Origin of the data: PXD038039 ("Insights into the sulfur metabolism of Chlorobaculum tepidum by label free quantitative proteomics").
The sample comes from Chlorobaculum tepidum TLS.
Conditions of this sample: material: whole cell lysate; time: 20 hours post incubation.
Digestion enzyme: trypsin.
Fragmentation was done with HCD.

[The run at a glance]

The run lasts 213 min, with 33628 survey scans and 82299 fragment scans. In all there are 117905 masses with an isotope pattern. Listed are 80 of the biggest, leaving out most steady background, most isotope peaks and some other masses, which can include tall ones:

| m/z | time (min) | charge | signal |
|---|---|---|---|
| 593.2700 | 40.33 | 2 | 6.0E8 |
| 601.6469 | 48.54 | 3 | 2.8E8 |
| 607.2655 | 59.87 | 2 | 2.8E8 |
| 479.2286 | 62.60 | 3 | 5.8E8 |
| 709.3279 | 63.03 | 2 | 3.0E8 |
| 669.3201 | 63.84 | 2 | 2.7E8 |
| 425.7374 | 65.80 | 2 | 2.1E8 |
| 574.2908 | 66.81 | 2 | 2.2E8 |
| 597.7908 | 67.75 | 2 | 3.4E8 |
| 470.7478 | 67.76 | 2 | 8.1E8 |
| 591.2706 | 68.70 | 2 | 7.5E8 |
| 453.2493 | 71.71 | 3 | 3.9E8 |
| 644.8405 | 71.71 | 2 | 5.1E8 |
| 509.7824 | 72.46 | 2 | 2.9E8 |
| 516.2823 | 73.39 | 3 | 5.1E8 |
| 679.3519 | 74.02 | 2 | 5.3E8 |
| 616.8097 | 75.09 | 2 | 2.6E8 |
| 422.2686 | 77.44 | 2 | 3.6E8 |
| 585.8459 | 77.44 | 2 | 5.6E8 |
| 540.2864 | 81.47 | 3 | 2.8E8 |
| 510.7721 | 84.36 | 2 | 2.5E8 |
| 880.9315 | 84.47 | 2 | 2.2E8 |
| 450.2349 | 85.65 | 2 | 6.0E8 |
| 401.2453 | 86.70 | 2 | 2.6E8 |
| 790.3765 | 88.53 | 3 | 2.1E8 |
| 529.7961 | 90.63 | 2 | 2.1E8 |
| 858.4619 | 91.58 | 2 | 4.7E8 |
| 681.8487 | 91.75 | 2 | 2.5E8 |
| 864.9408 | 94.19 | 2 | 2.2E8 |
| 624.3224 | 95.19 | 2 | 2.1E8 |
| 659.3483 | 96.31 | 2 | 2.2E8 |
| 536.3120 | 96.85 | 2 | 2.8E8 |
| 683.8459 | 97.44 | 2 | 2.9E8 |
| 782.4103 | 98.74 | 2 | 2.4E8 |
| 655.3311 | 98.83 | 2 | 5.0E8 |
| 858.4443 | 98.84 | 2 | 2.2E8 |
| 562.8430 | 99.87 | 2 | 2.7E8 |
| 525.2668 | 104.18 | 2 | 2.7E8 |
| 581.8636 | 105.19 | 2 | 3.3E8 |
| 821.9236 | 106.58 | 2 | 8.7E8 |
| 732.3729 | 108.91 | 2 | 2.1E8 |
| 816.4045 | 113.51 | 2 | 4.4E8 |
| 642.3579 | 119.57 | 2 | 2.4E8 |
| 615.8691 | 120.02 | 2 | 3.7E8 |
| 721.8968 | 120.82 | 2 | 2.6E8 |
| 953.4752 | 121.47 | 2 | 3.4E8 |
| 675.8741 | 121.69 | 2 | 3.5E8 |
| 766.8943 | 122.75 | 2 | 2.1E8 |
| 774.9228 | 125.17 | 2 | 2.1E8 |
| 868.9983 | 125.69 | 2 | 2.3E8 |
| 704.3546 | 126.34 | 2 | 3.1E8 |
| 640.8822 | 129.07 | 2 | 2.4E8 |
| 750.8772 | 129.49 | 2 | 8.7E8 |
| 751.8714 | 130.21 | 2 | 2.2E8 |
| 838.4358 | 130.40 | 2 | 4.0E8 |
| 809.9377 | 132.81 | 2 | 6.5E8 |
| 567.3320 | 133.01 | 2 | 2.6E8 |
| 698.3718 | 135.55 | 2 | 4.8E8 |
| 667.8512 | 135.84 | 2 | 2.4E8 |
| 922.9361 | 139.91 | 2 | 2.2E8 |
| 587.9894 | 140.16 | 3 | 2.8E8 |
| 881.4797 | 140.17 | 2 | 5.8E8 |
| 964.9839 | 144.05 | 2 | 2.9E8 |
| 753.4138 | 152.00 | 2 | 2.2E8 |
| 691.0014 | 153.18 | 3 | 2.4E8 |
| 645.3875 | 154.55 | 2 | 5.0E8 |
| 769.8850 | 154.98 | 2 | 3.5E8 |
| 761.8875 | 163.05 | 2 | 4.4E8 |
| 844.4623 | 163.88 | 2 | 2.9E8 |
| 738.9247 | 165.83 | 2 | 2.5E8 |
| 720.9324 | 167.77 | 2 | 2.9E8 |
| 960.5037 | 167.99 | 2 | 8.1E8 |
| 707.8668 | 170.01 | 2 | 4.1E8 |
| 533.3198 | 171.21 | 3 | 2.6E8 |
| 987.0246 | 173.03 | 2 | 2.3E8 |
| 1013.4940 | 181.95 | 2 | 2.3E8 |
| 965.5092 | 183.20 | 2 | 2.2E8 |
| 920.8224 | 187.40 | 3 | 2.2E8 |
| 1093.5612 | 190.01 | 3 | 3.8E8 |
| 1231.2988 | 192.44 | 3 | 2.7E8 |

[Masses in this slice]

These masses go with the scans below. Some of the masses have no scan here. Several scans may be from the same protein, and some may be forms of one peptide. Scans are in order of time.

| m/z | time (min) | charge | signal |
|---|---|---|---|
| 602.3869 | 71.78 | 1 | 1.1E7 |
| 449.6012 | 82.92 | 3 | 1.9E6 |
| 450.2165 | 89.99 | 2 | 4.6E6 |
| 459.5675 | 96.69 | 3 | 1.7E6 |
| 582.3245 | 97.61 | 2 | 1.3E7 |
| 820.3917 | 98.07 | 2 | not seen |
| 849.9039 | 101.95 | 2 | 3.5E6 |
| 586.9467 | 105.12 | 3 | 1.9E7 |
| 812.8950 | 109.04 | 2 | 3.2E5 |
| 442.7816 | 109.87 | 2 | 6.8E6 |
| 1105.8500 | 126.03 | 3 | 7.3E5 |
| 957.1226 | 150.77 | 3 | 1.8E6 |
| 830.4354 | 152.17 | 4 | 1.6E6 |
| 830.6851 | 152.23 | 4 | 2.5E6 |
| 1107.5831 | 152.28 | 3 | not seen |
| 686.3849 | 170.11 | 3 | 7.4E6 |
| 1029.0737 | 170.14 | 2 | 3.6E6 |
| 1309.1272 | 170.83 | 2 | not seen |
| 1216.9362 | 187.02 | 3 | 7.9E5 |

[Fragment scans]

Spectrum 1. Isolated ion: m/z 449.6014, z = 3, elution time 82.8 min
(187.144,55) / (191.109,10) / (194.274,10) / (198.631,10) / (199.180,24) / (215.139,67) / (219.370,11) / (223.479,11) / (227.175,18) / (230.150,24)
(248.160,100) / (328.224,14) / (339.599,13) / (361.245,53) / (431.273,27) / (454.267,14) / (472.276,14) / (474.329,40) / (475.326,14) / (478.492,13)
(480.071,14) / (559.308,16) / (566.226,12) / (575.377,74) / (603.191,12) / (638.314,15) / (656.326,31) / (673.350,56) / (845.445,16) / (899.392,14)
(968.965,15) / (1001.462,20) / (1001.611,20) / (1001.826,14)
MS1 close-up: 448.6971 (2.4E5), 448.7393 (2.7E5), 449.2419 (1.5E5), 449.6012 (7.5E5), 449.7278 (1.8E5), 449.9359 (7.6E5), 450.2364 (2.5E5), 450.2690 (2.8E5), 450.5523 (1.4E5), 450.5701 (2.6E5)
Call: KELTSNVTIITK, 0.99
From: TonB-dependent receptor-related protein (CT0935, Q8KDV9)
Annotated peaks: y2+ at 248.160, y3+ at 361.245, y4+ at 474.329, y5+ at 575.377, b4+ at 472.276, b5+ at 559.308, b6+ at 673.350, b4-H2O+ at 454.267, b6-NH3+ at 656.326, a2+ at 230.150, int. LT-CO at 187.144, int. II-CO at 199.180, int. LT at 215.139, int. II at 227.175, int. TII at 328.224

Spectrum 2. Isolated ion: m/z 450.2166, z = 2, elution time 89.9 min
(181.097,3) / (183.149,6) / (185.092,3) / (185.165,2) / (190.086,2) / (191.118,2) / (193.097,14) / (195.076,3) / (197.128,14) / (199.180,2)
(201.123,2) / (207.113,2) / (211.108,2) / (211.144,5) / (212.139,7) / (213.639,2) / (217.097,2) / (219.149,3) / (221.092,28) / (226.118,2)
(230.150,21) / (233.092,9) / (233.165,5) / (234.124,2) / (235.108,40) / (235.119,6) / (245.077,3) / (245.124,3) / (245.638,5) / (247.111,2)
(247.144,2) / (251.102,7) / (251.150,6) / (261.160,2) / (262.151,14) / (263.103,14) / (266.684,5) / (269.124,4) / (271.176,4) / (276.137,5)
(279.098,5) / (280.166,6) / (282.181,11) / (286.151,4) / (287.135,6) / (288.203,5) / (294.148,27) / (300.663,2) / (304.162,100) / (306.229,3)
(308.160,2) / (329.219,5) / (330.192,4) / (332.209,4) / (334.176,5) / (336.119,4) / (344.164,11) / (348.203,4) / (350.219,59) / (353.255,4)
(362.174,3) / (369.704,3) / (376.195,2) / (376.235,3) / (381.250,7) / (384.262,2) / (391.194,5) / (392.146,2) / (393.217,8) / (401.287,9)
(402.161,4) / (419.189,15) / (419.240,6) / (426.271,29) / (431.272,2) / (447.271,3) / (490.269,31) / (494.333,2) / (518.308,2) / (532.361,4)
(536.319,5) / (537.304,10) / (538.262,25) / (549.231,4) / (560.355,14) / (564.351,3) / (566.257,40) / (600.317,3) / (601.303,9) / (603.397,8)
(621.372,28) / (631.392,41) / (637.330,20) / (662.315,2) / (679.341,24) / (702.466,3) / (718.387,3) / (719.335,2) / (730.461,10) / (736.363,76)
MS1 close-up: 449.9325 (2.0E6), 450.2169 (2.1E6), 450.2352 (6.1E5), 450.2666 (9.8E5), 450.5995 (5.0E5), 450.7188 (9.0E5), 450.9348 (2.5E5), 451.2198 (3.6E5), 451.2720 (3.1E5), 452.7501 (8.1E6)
Call: YGLFDER, 0.99
From: TonB-dependent receptor-related protein (CT0935, Q8KDV9)
Annotated peaks: y2+ at 304.162, y3+ at 419.189, y4+ at 566.257, y5+ at 679.341, y6+ at 736.363, b2+ at 221.092, b3+ at 334.176, y2-H2O+ at 286.151, y2-NH3+ at 287.135, y3-NH3+ at 402.161, y4-NH3+ at 549.231, y5-NH3+ at 662.315, y6-NH3+ at 719.335, a2+ at 193.097, int. FDE at 392.146
Further peaks fit a co-eluting peptide: VLHPLAVQPVM[Oxidation]K, 3+, precursor 449.93. Ions: y2+ at 294.148, b3+ at 350.219, y3+ at 393.217, b4+ at 447.271, y4+ at 490.269, b5+ at 560.355, b6+ at 631.392, b7+ at 730.461

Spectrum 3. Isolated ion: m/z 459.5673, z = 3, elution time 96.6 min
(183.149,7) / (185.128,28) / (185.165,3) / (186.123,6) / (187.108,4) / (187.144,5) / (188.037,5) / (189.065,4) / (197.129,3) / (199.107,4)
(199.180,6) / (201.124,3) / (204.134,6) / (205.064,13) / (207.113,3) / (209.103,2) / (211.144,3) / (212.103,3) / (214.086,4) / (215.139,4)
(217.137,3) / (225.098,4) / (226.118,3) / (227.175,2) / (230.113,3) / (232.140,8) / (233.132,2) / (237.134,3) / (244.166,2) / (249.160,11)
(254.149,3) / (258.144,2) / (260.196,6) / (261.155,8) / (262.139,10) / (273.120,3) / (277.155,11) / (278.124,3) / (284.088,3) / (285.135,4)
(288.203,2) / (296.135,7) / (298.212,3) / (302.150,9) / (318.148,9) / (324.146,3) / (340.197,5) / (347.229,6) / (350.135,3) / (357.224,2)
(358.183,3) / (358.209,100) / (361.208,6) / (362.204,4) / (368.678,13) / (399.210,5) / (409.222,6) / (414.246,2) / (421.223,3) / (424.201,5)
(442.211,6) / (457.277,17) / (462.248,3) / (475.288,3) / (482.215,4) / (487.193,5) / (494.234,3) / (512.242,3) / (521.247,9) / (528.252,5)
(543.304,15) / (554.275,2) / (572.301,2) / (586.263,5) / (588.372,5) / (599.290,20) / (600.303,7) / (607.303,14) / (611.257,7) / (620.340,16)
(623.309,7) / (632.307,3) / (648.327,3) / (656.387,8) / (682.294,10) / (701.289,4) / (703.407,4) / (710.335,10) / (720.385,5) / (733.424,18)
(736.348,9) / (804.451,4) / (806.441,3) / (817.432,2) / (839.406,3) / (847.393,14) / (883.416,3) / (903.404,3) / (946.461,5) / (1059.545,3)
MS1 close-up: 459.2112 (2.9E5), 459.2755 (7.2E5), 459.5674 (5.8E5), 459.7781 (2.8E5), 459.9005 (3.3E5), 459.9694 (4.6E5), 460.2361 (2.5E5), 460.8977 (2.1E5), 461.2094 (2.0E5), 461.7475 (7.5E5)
Call: IGM[Oxidation]IVHSFDVDK, 0.90
From: TonB-dependent receptor-related protein (CT0935, Q8KDV9)
Annotated peaks: y2+ at 262.139, y3+ at 361.208, y5+ at 623.309, y6+ at 710.335, y7+ at 847.393, y7++ at 424.201, y8+ at 946.461, y9+ at 1059.545, y11++ at 632.307, b3+ at 318.148, y11-CH4SO++ at 600.303, b3-CH4SO+ at 254.149
Further peaks fit a co-eluting peptide: SAHWEAIGTFHAEHSR, 4+, precursor 459.72. Ions: b3+ at 296.135, y3+ at 399.210, b4+ at 482.215, y4+ at 528.252, y5+ at 599.290, b5+ at 611.257, b6+ at 682.294, y6+ at 736.348, y7+ at 883.416

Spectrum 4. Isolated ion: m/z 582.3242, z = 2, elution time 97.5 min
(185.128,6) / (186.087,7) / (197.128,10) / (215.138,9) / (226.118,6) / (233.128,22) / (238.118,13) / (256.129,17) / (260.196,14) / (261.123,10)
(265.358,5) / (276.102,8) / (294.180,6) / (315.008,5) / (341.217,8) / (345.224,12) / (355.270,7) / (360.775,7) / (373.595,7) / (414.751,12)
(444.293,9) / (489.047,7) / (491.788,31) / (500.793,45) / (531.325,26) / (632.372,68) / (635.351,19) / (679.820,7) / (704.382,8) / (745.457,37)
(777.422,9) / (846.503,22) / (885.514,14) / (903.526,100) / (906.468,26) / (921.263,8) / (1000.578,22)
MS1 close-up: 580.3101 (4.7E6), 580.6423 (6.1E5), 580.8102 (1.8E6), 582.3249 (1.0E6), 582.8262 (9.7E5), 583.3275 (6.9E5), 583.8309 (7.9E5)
Call: YPGTLTSVGIR, 0.99
From: TonB-dependent receptor-related protein (CT0935, Q8KDV9)
Annotated peaks: y3+ at 345.224, y4+ at 444.293, y5+ at 531.325, y6+ at 632.372, y7+ at 745.457, y8+ at 846.503, y9+ at 903.526, y10+ at 1000.578, y10++ at 500.793, b2+ at 261.123, y8-H2O++ at 414.751, y9-H2O+ at 885.514, y10-H2O++ at 491.788, a2+ at 233.128, int. TL-H2O at 197.128, int. TL at 215.138, int. PGT-H2O at 238.118, int. PGT at 256.129

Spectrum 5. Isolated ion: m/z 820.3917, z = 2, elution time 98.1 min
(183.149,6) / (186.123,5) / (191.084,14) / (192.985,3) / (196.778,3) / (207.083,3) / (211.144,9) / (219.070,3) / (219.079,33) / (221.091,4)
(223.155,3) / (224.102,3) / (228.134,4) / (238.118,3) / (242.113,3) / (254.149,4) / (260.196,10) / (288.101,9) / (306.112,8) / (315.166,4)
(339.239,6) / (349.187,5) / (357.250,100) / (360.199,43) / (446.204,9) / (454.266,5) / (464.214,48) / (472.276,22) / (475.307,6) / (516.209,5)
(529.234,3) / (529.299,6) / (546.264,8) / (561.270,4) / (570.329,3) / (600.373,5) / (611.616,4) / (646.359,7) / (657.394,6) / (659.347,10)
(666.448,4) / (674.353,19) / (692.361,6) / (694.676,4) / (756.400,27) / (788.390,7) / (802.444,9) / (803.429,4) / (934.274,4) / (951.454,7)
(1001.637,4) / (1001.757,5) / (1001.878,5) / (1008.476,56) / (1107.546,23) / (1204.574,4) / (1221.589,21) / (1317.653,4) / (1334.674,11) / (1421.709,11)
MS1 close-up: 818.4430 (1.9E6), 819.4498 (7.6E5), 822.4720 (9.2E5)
Call: M[Oxidation]ASLNVGYEIADGQR, 0.99
From: TonB-dependent receptor-related protein (CT0935, Q8KDV9)
Annotated peaks: y3+ at 360.199, y5+ at 546.264, y6+ at 659.347, y7+ at 788.390, y8+ at 951.454, y9+ at 1008.476, y10+ at 1107.546, y11+ at 1221.589, y12+ at 1334.674, y13+ at 1421.709, b2+ at 219.079, b3+ at 306.112, y5-NH3+ at 529.234, y12-NH3+ at 1317.653, b3-CH4SO+ at 242.113, b3-H2O+ at 288.101, b5-NH3+ at 516.209, a2+ at 191.084, int. GY at 221.091, int. LN at 228.134, int. SLN at 315.166

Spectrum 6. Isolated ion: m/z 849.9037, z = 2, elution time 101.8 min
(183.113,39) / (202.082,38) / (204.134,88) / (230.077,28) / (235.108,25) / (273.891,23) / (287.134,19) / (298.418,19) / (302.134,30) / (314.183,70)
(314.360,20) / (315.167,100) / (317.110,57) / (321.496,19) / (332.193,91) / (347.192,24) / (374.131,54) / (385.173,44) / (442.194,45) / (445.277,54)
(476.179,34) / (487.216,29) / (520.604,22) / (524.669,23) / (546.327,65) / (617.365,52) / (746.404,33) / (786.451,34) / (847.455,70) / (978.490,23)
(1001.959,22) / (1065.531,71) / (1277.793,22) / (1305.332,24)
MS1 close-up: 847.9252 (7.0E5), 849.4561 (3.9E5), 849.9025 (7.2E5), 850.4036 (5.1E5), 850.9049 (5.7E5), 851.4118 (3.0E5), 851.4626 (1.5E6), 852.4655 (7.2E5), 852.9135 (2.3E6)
Call: IGSNDFSMTEATIQGK, 0.99
From: TonB-dependent receptor-related protein (CT0935, Q8KDV9)
Annotated peaks: y2+ at 204.134, y3+ at 332.193, y4+ at 445.277, y5+ at 546.327, y6+ at 617.365, y7+ at 746.404, y8+ at 847.455, y9+ at 978.490, y10+ at 1065.531, b5+ at 487.216, y3-H2O+ at 314.183, y3-NH3+ at 315.167, int. SN at 202.082, int. ND at 230.077, int. FS at 235.108, int. TEA at 302.134, int. SND at 317.110, int. GSND at 374.131

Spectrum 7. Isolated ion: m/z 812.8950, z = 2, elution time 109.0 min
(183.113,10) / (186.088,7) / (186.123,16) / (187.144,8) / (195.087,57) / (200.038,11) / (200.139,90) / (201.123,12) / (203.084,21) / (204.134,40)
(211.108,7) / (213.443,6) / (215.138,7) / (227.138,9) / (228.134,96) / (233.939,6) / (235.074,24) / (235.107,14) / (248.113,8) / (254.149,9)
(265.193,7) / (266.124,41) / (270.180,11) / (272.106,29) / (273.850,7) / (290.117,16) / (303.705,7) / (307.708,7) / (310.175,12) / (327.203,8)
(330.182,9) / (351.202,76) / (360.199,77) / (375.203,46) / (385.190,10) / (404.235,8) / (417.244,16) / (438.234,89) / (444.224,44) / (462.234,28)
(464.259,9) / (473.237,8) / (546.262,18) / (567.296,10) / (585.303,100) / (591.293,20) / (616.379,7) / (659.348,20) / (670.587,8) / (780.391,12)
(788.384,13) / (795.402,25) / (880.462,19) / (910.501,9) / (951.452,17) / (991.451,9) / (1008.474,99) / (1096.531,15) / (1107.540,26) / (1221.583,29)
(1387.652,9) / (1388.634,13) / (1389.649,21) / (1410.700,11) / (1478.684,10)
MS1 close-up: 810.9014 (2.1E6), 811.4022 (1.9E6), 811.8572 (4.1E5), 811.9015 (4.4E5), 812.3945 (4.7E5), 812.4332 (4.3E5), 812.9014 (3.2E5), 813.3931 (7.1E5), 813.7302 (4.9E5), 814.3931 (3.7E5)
Call: MASLNVGYEIADGQR via the M+1 peak, 0.99
From: TonB-dependent receptor-related protein (CT0935, Q8KDV9)
Annotated peaks: y3+ at 360.199, y5+ at 546.262, y6+ at 659.348, y7+ at 788.384, y8+ at 951.452, y9+ at 1008.474, y10+ at 1107.540, y11+ at 1221.583, b2+ at 203.084, b3+ at 290.117, y9-NH3+ at 991.451, b3-H2O+ at 272.106, b4-H2O+ at 385.190, int. LNV at 327.203

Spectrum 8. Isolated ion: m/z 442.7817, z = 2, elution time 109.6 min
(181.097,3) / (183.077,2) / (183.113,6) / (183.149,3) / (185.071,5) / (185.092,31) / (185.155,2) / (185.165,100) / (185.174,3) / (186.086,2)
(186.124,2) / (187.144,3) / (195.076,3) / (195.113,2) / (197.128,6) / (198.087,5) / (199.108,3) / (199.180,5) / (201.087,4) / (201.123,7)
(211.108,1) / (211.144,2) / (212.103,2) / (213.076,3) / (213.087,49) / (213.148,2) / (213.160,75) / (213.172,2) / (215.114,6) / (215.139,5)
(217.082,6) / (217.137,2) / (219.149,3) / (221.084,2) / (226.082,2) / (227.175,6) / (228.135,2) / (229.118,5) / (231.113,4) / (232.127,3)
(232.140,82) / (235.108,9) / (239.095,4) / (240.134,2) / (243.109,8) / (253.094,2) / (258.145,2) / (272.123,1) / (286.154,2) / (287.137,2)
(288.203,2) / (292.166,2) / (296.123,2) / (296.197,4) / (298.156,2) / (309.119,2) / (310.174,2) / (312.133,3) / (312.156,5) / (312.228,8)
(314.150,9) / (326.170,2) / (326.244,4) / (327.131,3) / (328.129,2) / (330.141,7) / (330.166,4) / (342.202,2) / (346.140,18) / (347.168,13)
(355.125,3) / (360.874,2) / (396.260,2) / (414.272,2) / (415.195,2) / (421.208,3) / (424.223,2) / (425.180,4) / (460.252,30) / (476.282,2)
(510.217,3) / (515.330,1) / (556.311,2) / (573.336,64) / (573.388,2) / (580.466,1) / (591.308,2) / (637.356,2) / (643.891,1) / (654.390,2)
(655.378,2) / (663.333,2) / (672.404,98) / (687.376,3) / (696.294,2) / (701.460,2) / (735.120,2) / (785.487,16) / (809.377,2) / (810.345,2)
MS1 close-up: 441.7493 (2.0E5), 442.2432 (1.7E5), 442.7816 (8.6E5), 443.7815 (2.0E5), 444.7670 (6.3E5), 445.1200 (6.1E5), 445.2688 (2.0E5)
Call: VLVLLDGR, 0.99
From: TonB-dependent receptor-related protein (CT0935, Q8KDV9)
Annotated peaks: y2+ at 232.140, y3+ at 347.168, y4+ at 460.252, y5+ at 573.336, y6+ at 672.404, y7+ at 785.487, b2+ at 213.160, b3+ at 312.228, y2-NH3+ at 215.114, y3-NH3+ at 330.141, y5-NH3+ at 556.311, y6-H2O+ at 654.390, y6-NH3+ at 655.378, a2+ at 185.165, int. LL-CO at 199.180, int. LD-CO at 201.123, int. LL at 227.175, int. LD at 229.118, int. LVL at 326.244, int. LLD at 342.202

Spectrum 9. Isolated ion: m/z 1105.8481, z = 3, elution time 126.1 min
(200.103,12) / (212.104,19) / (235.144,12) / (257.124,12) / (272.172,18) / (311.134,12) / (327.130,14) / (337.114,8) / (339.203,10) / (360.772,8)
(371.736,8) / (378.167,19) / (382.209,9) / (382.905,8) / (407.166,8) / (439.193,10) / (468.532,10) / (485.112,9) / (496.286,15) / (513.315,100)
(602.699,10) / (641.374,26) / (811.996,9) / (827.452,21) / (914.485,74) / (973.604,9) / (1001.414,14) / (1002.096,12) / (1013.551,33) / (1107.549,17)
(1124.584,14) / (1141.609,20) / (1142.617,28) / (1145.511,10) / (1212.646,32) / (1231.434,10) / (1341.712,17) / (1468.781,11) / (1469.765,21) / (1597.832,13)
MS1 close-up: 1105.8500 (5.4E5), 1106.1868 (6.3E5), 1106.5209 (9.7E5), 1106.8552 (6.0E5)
Call: YVDPNWGESTNNVDQQGAQAQVSWQPGALR, 0.90
From: TonB-dependent receptor-related protein (CT0935, Q8KDV9)
Annotated peaks: y5+ at 513.315, y6+ at 641.374, y7+ at 827.452, y8+ at 914.485, y9+ at 1013.551, y10+ at 1141.609, y11+ at 1212.646, y14+ at 1468.781, b3+ at 378.167, y5-NH3+ at 496.286, y10-NH3+ at 1124.584, a2+ at 235.144, int. AQ at 200.103, int. PN at 212.104, int. QQ at 257.124, int. DPN at 327.130, int. PGAL at 339.203

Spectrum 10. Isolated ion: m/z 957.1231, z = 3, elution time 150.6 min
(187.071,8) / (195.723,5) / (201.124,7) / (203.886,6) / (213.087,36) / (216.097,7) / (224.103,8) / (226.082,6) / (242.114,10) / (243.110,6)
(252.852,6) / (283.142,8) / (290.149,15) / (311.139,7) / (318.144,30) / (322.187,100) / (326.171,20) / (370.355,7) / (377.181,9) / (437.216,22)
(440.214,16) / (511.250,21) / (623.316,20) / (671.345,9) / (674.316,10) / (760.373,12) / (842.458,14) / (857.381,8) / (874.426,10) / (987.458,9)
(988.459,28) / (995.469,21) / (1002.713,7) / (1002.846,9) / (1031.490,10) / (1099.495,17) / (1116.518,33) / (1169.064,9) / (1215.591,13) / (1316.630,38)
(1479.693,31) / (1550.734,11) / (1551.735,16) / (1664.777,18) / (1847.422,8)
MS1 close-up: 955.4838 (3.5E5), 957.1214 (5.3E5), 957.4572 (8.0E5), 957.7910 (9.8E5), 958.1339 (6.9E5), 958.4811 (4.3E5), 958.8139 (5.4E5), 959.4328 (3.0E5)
Call: AGSPGYFSLPDLNAYTVQNNHSVDFR, 0.99
From: TonB-dependent receptor-related protein (CT0935, Q8KDV9)
Annotated peaks: y2+ at 322.187, y3+ at 437.216, y5+ at 623.316, y6+ at 760.373, y7+ at 874.426, y8+ at 988.459, y9+ at 1116.518, y10+ at 1215.591, y11+ at 1316.630, y12+ at 1479.693, y13+ at 1550.734, y14+ at 1664.777, y17++ at 995.469, y20++ at 1169.064, b3+ at 216.097, y7-NH3+ at 857.381, y9-NH3+ at 1099.495, int. SL at 201.124, int. PD at 213.087, int. GSP-H2O at 224.103, int. GSP at 242.114, int. QN at 243.110, int. YF-CO at 283.142, int. YF at 311.139, int. PGY at 318.144, int. LPD at 326.171, int. PDLN at 440.214, int. PDLNA at 511.250, int. PDLNAY at 674.316, y13+ 13C at 1551.735

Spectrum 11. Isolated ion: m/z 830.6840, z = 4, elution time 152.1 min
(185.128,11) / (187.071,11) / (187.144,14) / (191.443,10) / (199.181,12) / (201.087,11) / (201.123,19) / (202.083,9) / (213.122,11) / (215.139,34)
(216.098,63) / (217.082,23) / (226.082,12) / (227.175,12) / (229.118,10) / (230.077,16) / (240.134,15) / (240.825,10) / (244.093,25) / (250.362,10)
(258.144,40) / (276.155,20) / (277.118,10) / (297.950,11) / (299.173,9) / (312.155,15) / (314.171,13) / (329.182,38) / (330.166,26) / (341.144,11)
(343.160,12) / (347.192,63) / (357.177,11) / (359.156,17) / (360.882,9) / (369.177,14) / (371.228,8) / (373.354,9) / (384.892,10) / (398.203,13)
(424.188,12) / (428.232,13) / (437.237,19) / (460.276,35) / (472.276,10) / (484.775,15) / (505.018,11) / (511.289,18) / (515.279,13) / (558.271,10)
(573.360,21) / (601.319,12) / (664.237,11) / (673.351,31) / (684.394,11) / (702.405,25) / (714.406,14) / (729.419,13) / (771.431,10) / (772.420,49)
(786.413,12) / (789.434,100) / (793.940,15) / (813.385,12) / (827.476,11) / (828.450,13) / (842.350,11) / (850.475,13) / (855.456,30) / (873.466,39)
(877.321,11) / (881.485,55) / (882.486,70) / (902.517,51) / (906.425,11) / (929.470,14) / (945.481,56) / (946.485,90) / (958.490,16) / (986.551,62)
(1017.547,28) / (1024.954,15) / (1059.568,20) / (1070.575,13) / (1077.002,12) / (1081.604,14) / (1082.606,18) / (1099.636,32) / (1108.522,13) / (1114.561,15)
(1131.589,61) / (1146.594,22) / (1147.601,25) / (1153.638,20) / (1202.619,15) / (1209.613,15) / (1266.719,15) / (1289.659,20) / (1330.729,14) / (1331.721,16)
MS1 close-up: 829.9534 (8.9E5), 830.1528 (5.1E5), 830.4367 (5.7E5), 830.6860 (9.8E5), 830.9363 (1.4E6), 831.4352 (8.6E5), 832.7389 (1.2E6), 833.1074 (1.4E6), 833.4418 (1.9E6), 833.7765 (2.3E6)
Call: KELTSNVTIITKEEINESSANDLSELLAEK via the M+1 peak, 0.90; KELTSNVTIITKEEIN[Deamidated]ESSANDLSELLAEK, 0.10
The extra dalton could be deamidation or an isotope peak.
From: TonB-dependent receptor-related protein (CT0935, Q8KDV9)
Annotated peaks for the first candidate: y2+ at 276.155, y3+ at 347.192, y4+ at 460.276, y5+ at 573.360, y6+ at 702.405, y7+ at 789.434, y8+ at 902.517, y9+ at 1017.547, y10+ at 1131.589, y11+ at 1202.619, y12+ at 1289.659, b2+ at 258.144, b3+ at 371.228, b4+ at 472.276, b6+ at 673.351, b7+ at 772.420, b8+ at 873.466, b8++ at 437.237, b9+ at 986.551, b10+ at 1099.636, b13++ at 729.419, b14++ at 793.940, b15++ at 850.475, y3-H2O+ at 329.182, y3-NH3+ at 330.166, y6-H2O+ at 684.394, y7-H2O+ at 771.431, y10-NH3+ at 1114.561, b2-H2O+ at 240.134, b8-H2O+ at 855.456, b8-H2O++ at 428.232, b9-H2O++ at 484.775, b10-NH3+ at 1082.606, int. LA at 185.128, int. LT-CO at 187.144, int. II-CO at 199.181, int. AE at 201.087, int. VT at 201.123, int. SN at 202.083, int. LT at 215.139, int. NE-CO at 216.098, int. ES at 217.082, int. NE-H2O at 226.082, int. II at 227.175, int. DL at 229.118, int. ND at 230.077, int. NE at 244.093, int. LAE at 314.171, int. NDL at 343.160, int. EIN at 357.177

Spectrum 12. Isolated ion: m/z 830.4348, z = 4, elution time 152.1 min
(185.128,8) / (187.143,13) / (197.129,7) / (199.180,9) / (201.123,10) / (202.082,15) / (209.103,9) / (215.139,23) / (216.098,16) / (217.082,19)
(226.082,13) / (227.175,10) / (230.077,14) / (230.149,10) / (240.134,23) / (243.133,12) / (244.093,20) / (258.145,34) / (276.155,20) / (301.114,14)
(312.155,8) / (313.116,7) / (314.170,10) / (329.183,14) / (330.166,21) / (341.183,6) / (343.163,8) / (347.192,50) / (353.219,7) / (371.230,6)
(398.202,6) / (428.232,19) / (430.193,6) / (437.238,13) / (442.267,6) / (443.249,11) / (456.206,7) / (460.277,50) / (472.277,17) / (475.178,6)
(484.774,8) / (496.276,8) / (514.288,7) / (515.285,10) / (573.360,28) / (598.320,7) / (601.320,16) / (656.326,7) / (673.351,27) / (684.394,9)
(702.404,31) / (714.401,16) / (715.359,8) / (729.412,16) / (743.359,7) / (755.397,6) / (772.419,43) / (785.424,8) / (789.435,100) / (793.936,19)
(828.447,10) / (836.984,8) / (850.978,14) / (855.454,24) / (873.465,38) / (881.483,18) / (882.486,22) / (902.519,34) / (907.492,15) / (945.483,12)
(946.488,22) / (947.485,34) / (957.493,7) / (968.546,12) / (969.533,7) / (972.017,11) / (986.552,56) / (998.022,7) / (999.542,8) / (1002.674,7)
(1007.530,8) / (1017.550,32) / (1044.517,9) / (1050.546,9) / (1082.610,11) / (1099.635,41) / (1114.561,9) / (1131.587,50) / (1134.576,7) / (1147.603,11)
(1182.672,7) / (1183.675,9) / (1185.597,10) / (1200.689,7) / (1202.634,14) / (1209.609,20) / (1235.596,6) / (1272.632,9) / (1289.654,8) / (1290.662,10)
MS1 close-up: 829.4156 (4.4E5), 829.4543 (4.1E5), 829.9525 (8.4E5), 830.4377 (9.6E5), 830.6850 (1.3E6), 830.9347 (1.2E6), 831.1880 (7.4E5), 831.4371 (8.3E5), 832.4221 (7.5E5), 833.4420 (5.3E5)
Call: KELTSNVTIITKEEINESSANDLSELLAEK, 0.99
From: TonB-dependent receptor-related protein (CT0935, Q8KDV9)
Annotated peaks: y2+ at 276.155, y3+ at 347.192, y4+ at 460.277, y5+ at 573.360, y6+ at 702.404, y7+ at 789.435, y8+ at 902.519, y9+ at 1017.550, y10+ at 1131.587, y11+ at 1202.634, y12+ at 1289.654, b2+ at 258.145, b3+ at 371.230, b4+ at 472.277, b6+ at 673.351, b7+ at 772.419, b8+ at 873.465, b8++ at 437.238, b9+ at 986.552, b10+ at 1099.635, b11+ at 1200.689, b13++ at 729.412, b14++ at 793.936, b16++ at 907.492, b17++ at 972.017, y3-H2O+ at 329.183, y3-NH3+ at 330.166, y4-H2O+ at 442.267, y4-NH3+ at 443.249, y6-H2O+ at 684.394, y9-H2O+ at 999.542, y10-NH3+ at 1114.561, y11-NH3+ at 1185.597, y12-NH3+ at 1272.632, b2-H2O+ at 240.134, b3-H2O+ at 353.219, b6-NH3+ at 656.326, b7-NH3+ at 755.397, b8-H2O+ at 855.454, b8-H2O++ at 428.232, b9-H2O+ at 968.546, b9-NH3+ at 969.533, b9-H2O++ at 484.774, b10-NH3+ at 1082.610, b11-H2O+ at 1182.672, b14-NH3++ at 785.424, b19-NH3++ at 1050.546, a2+ at 230.149, int. LA at 185.128, int. LT-CO at 187.143, int. LT-H2O at 197.129, int. II-CO at 199.180, int. VT at 201.123, int. SN at 202.082, int. LT at 215.139, int. NE-CO at 216.098, int. ES at 217.082, int. NE-H2O at 226.082, int. II at 227.175, int. ND at 230.077, int. EL at 243.133, int. NE at 244.093, int. AND at 301.114, int. LAE at 314.170, int. NDL at 343.163, int. NDLS at 430.193, b11-H2O+ 13C at 1183.675, y12+ 13C at 1290.662

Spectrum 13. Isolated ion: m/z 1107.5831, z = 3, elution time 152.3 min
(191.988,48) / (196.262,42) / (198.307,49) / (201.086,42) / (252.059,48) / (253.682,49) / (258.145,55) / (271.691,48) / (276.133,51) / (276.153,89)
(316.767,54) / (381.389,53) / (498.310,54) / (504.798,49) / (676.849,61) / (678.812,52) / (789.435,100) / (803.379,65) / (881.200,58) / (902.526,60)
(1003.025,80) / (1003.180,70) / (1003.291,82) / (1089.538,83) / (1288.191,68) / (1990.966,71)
Call: KELTSNVTIITKEEINESSANDLSELLAEK via the M+2 peak, 0.55
From: TonB-dependent receptor-related protein (CT0935, Q8KDV9), if the peptide is right
Annotated peaks: y2+ at 276.153, y7+ at 789.435, y8+ at 902.526, y18+ at 1990.966, b2+ at 258.145

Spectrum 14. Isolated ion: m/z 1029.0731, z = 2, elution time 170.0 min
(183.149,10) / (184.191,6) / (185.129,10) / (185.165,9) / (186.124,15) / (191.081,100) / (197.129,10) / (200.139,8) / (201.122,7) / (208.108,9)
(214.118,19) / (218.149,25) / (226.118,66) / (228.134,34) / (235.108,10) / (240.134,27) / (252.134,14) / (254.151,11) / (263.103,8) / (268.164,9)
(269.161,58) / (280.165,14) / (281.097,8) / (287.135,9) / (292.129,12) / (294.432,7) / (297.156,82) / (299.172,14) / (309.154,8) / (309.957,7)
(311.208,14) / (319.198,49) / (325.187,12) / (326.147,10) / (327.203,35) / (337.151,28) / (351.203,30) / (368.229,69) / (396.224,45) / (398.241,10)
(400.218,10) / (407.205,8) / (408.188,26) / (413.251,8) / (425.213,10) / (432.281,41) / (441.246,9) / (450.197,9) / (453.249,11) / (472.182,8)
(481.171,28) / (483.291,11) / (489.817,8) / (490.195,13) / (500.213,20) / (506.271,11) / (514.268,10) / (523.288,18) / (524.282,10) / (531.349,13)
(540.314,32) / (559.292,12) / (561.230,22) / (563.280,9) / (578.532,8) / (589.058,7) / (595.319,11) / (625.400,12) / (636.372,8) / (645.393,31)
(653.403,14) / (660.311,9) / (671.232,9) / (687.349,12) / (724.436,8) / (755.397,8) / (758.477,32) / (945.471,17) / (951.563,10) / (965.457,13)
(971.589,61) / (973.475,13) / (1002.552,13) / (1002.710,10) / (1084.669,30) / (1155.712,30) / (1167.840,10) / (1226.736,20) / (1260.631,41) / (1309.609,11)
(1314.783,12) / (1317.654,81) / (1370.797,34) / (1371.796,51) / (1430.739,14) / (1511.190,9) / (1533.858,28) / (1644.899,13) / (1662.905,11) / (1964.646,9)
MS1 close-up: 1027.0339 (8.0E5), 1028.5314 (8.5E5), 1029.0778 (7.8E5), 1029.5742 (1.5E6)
Call: GPAAVQYGSAAIGGVINVITAK, 0.99
From: TonB-dependent receptor-related protein (CT0935, Q8KDV9)
Annotated peaks: y2+ at 218.149, y3+ at 319.198, y4+ at 432.281, y5+ at 531.349, y6+ at 645.393, y7+ at 758.477, y10+ at 971.589, y11+ at 1084.669, y12+ at 1155.712, y13+ at 1226.736, y15+ at 1370.797, y16+ at 1533.858, b3+ at 226.118, b4+ at 297.156, b5+ at 396.224, b6+ at 524.282, b7+ at 687.349, b11+ at 973.475, y2-H2O+ at 200.139, y2-NH3+ at 201.122, y17-NH3+ at 1644.899, b3-H2O+ at 208.108, b6-H2O+ at 506.271, a4+ at 269.161, a5+ at 368.229, int. GGV at 214.118, int. IGG at 228.134, int. PAA at 240.134, int. GSAA at 287.135, int. AVQ at 299.172, int. VIN at 327.203, y15+ 13C at 1371.796

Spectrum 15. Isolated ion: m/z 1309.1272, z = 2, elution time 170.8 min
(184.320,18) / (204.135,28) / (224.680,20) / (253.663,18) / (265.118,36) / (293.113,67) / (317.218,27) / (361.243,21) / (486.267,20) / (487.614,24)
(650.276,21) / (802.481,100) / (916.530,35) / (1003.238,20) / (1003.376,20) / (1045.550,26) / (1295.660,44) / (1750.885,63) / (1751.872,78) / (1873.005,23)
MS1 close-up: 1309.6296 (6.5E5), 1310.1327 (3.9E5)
Call: YELDSTSAPTWASYENPAGFLLGK, 0.90
From: TonB-dependent receptor-related protein (CT0935, Q8KDV9)
Annotated peaks: y2+ at 204.135, y3+ at 317.218, y8+ at 802.481, y9+ at 916.530, y12+ at 1295.660, y16+ at 1750.885, b2+ at 293.113, a2+ at 265.118, int. PAGFL at 486.267

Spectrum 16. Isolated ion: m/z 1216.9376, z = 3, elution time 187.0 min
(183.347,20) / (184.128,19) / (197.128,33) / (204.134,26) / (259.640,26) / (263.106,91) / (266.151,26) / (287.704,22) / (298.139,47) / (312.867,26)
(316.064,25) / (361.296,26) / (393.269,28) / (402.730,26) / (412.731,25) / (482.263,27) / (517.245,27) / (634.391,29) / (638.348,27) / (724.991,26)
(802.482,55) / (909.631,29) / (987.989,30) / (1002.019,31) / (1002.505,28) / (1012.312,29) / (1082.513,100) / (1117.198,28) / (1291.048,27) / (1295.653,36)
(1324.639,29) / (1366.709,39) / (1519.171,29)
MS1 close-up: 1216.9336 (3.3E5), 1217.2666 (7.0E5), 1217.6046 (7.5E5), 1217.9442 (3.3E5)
Against scan 15, the neutral mass is about 1031.55 Da heavier. Shared peaks include scan 15's y2+, y8+ and y12+. Shifted by that mass: that scan's b2+ to 1324.639 (b11+ here).
Call: LTAGFDWLKYELDSTSAPTWASYENPAGFLLGK, 0.60
From: TonB-dependent receptor-related protein (CT0935, Q8KDV9), if the peptide is right
Annotated peaks: y2+ at 204.134, y6+ at 634.391, y8+ at 802.482, y12+ at 1295.653, y13+ at 1366.709, b11+ at 1324.639, b2-H2O+ at 197.128

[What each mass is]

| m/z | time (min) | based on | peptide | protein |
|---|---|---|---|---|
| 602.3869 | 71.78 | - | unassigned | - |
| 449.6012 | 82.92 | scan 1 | KELTSNVTIITK | TonB-dependent receptor-related protein (Q8KDV9) |
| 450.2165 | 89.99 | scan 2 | YGLFDER | TonB-dependent receptor-related protein (Q8KDV9) |
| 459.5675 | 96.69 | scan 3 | IGM[Oxidation]IVHSFDVDK | TonB-dependent receptor-related protein (Q8KDV9) |
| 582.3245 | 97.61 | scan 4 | YPGTLTSVGIR | TonB-dependent receptor-related protein (Q8KDV9) |
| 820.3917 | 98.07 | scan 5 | M[Oxidation]ASLNVGYEIADGQR | TonB-dependent receptor-related protein (Q8KDV9) |
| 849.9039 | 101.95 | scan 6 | IGSNDFSMTEATIQGK | TonB-dependent receptor-related protein (Q8KDV9) |
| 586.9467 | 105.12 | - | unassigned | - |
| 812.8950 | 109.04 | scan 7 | MASLNVGYEIADGQR via the M+1 peak | TonB-dependent receptor-related protein (Q8KDV9) |
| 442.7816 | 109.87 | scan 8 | VLVLLDGR | TonB-dependent receptor-related protein (Q8KDV9) |
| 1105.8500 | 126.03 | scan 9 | YVDPNWGESTNNVDQQGAQAQVSWQPGALR | TonB-dependent receptor-related protein (Q8KDV9) |
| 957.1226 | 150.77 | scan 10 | AGSPGYFSLPDLNAYTVQNNHSVDFR | TonB-dependent receptor-related protein (Q8KDV9) |
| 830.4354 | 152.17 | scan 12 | KELTSNVTIITKEEINESSANDLSELLAEK | TonB-dependent receptor-related protein (Q8KDV9) |
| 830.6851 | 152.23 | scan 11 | KELTSNVTIITKEEINESSANDLSELLAEK via the M+1 peak | TonB-dependent receptor-related protein (Q8KDV9) |
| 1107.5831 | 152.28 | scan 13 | KELTSNVTIITKEEINESSANDLSELLAEK via the M+2 peak (uncertain) | TonB-dependent receptor-related protein (Q8KDV9), if the peptide is right |
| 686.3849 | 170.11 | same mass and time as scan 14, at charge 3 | GPAAVQYGSAAIGGVINVITAK | TonB-dependent receptor-related protein (Q8KDV9) |
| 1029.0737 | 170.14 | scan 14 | GPAAVQYGSAAIGGVINVITAK | TonB-dependent receptor-related protein (Q8KDV9) |
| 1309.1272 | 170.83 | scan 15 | YELDSTSAPTWASYENPAGFLLGK | TonB-dependent receptor-related protein (Q8KDV9) |
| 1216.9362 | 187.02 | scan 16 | LTAGFDWLKYELDSTSAPTWASYENPAGFLLGK (uncertain) | TonB-dependent receptor-related protein (Q8KDV9), if the peptide is right |

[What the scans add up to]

- Scans 1, 2, 3, 4, 5, 6, 7, 8, 9, 10, 11, 12, 14 and 15: 12 peptides of TonB-dependent receptor-related protein (CT0935, Q8KDV9). These scans cover residues 71-100, 108-118, 133-140, 163-184, 197-212, 248-300, 325-354 and 364-394 of its 675 residues. Scans 13 and 16 may belong here too.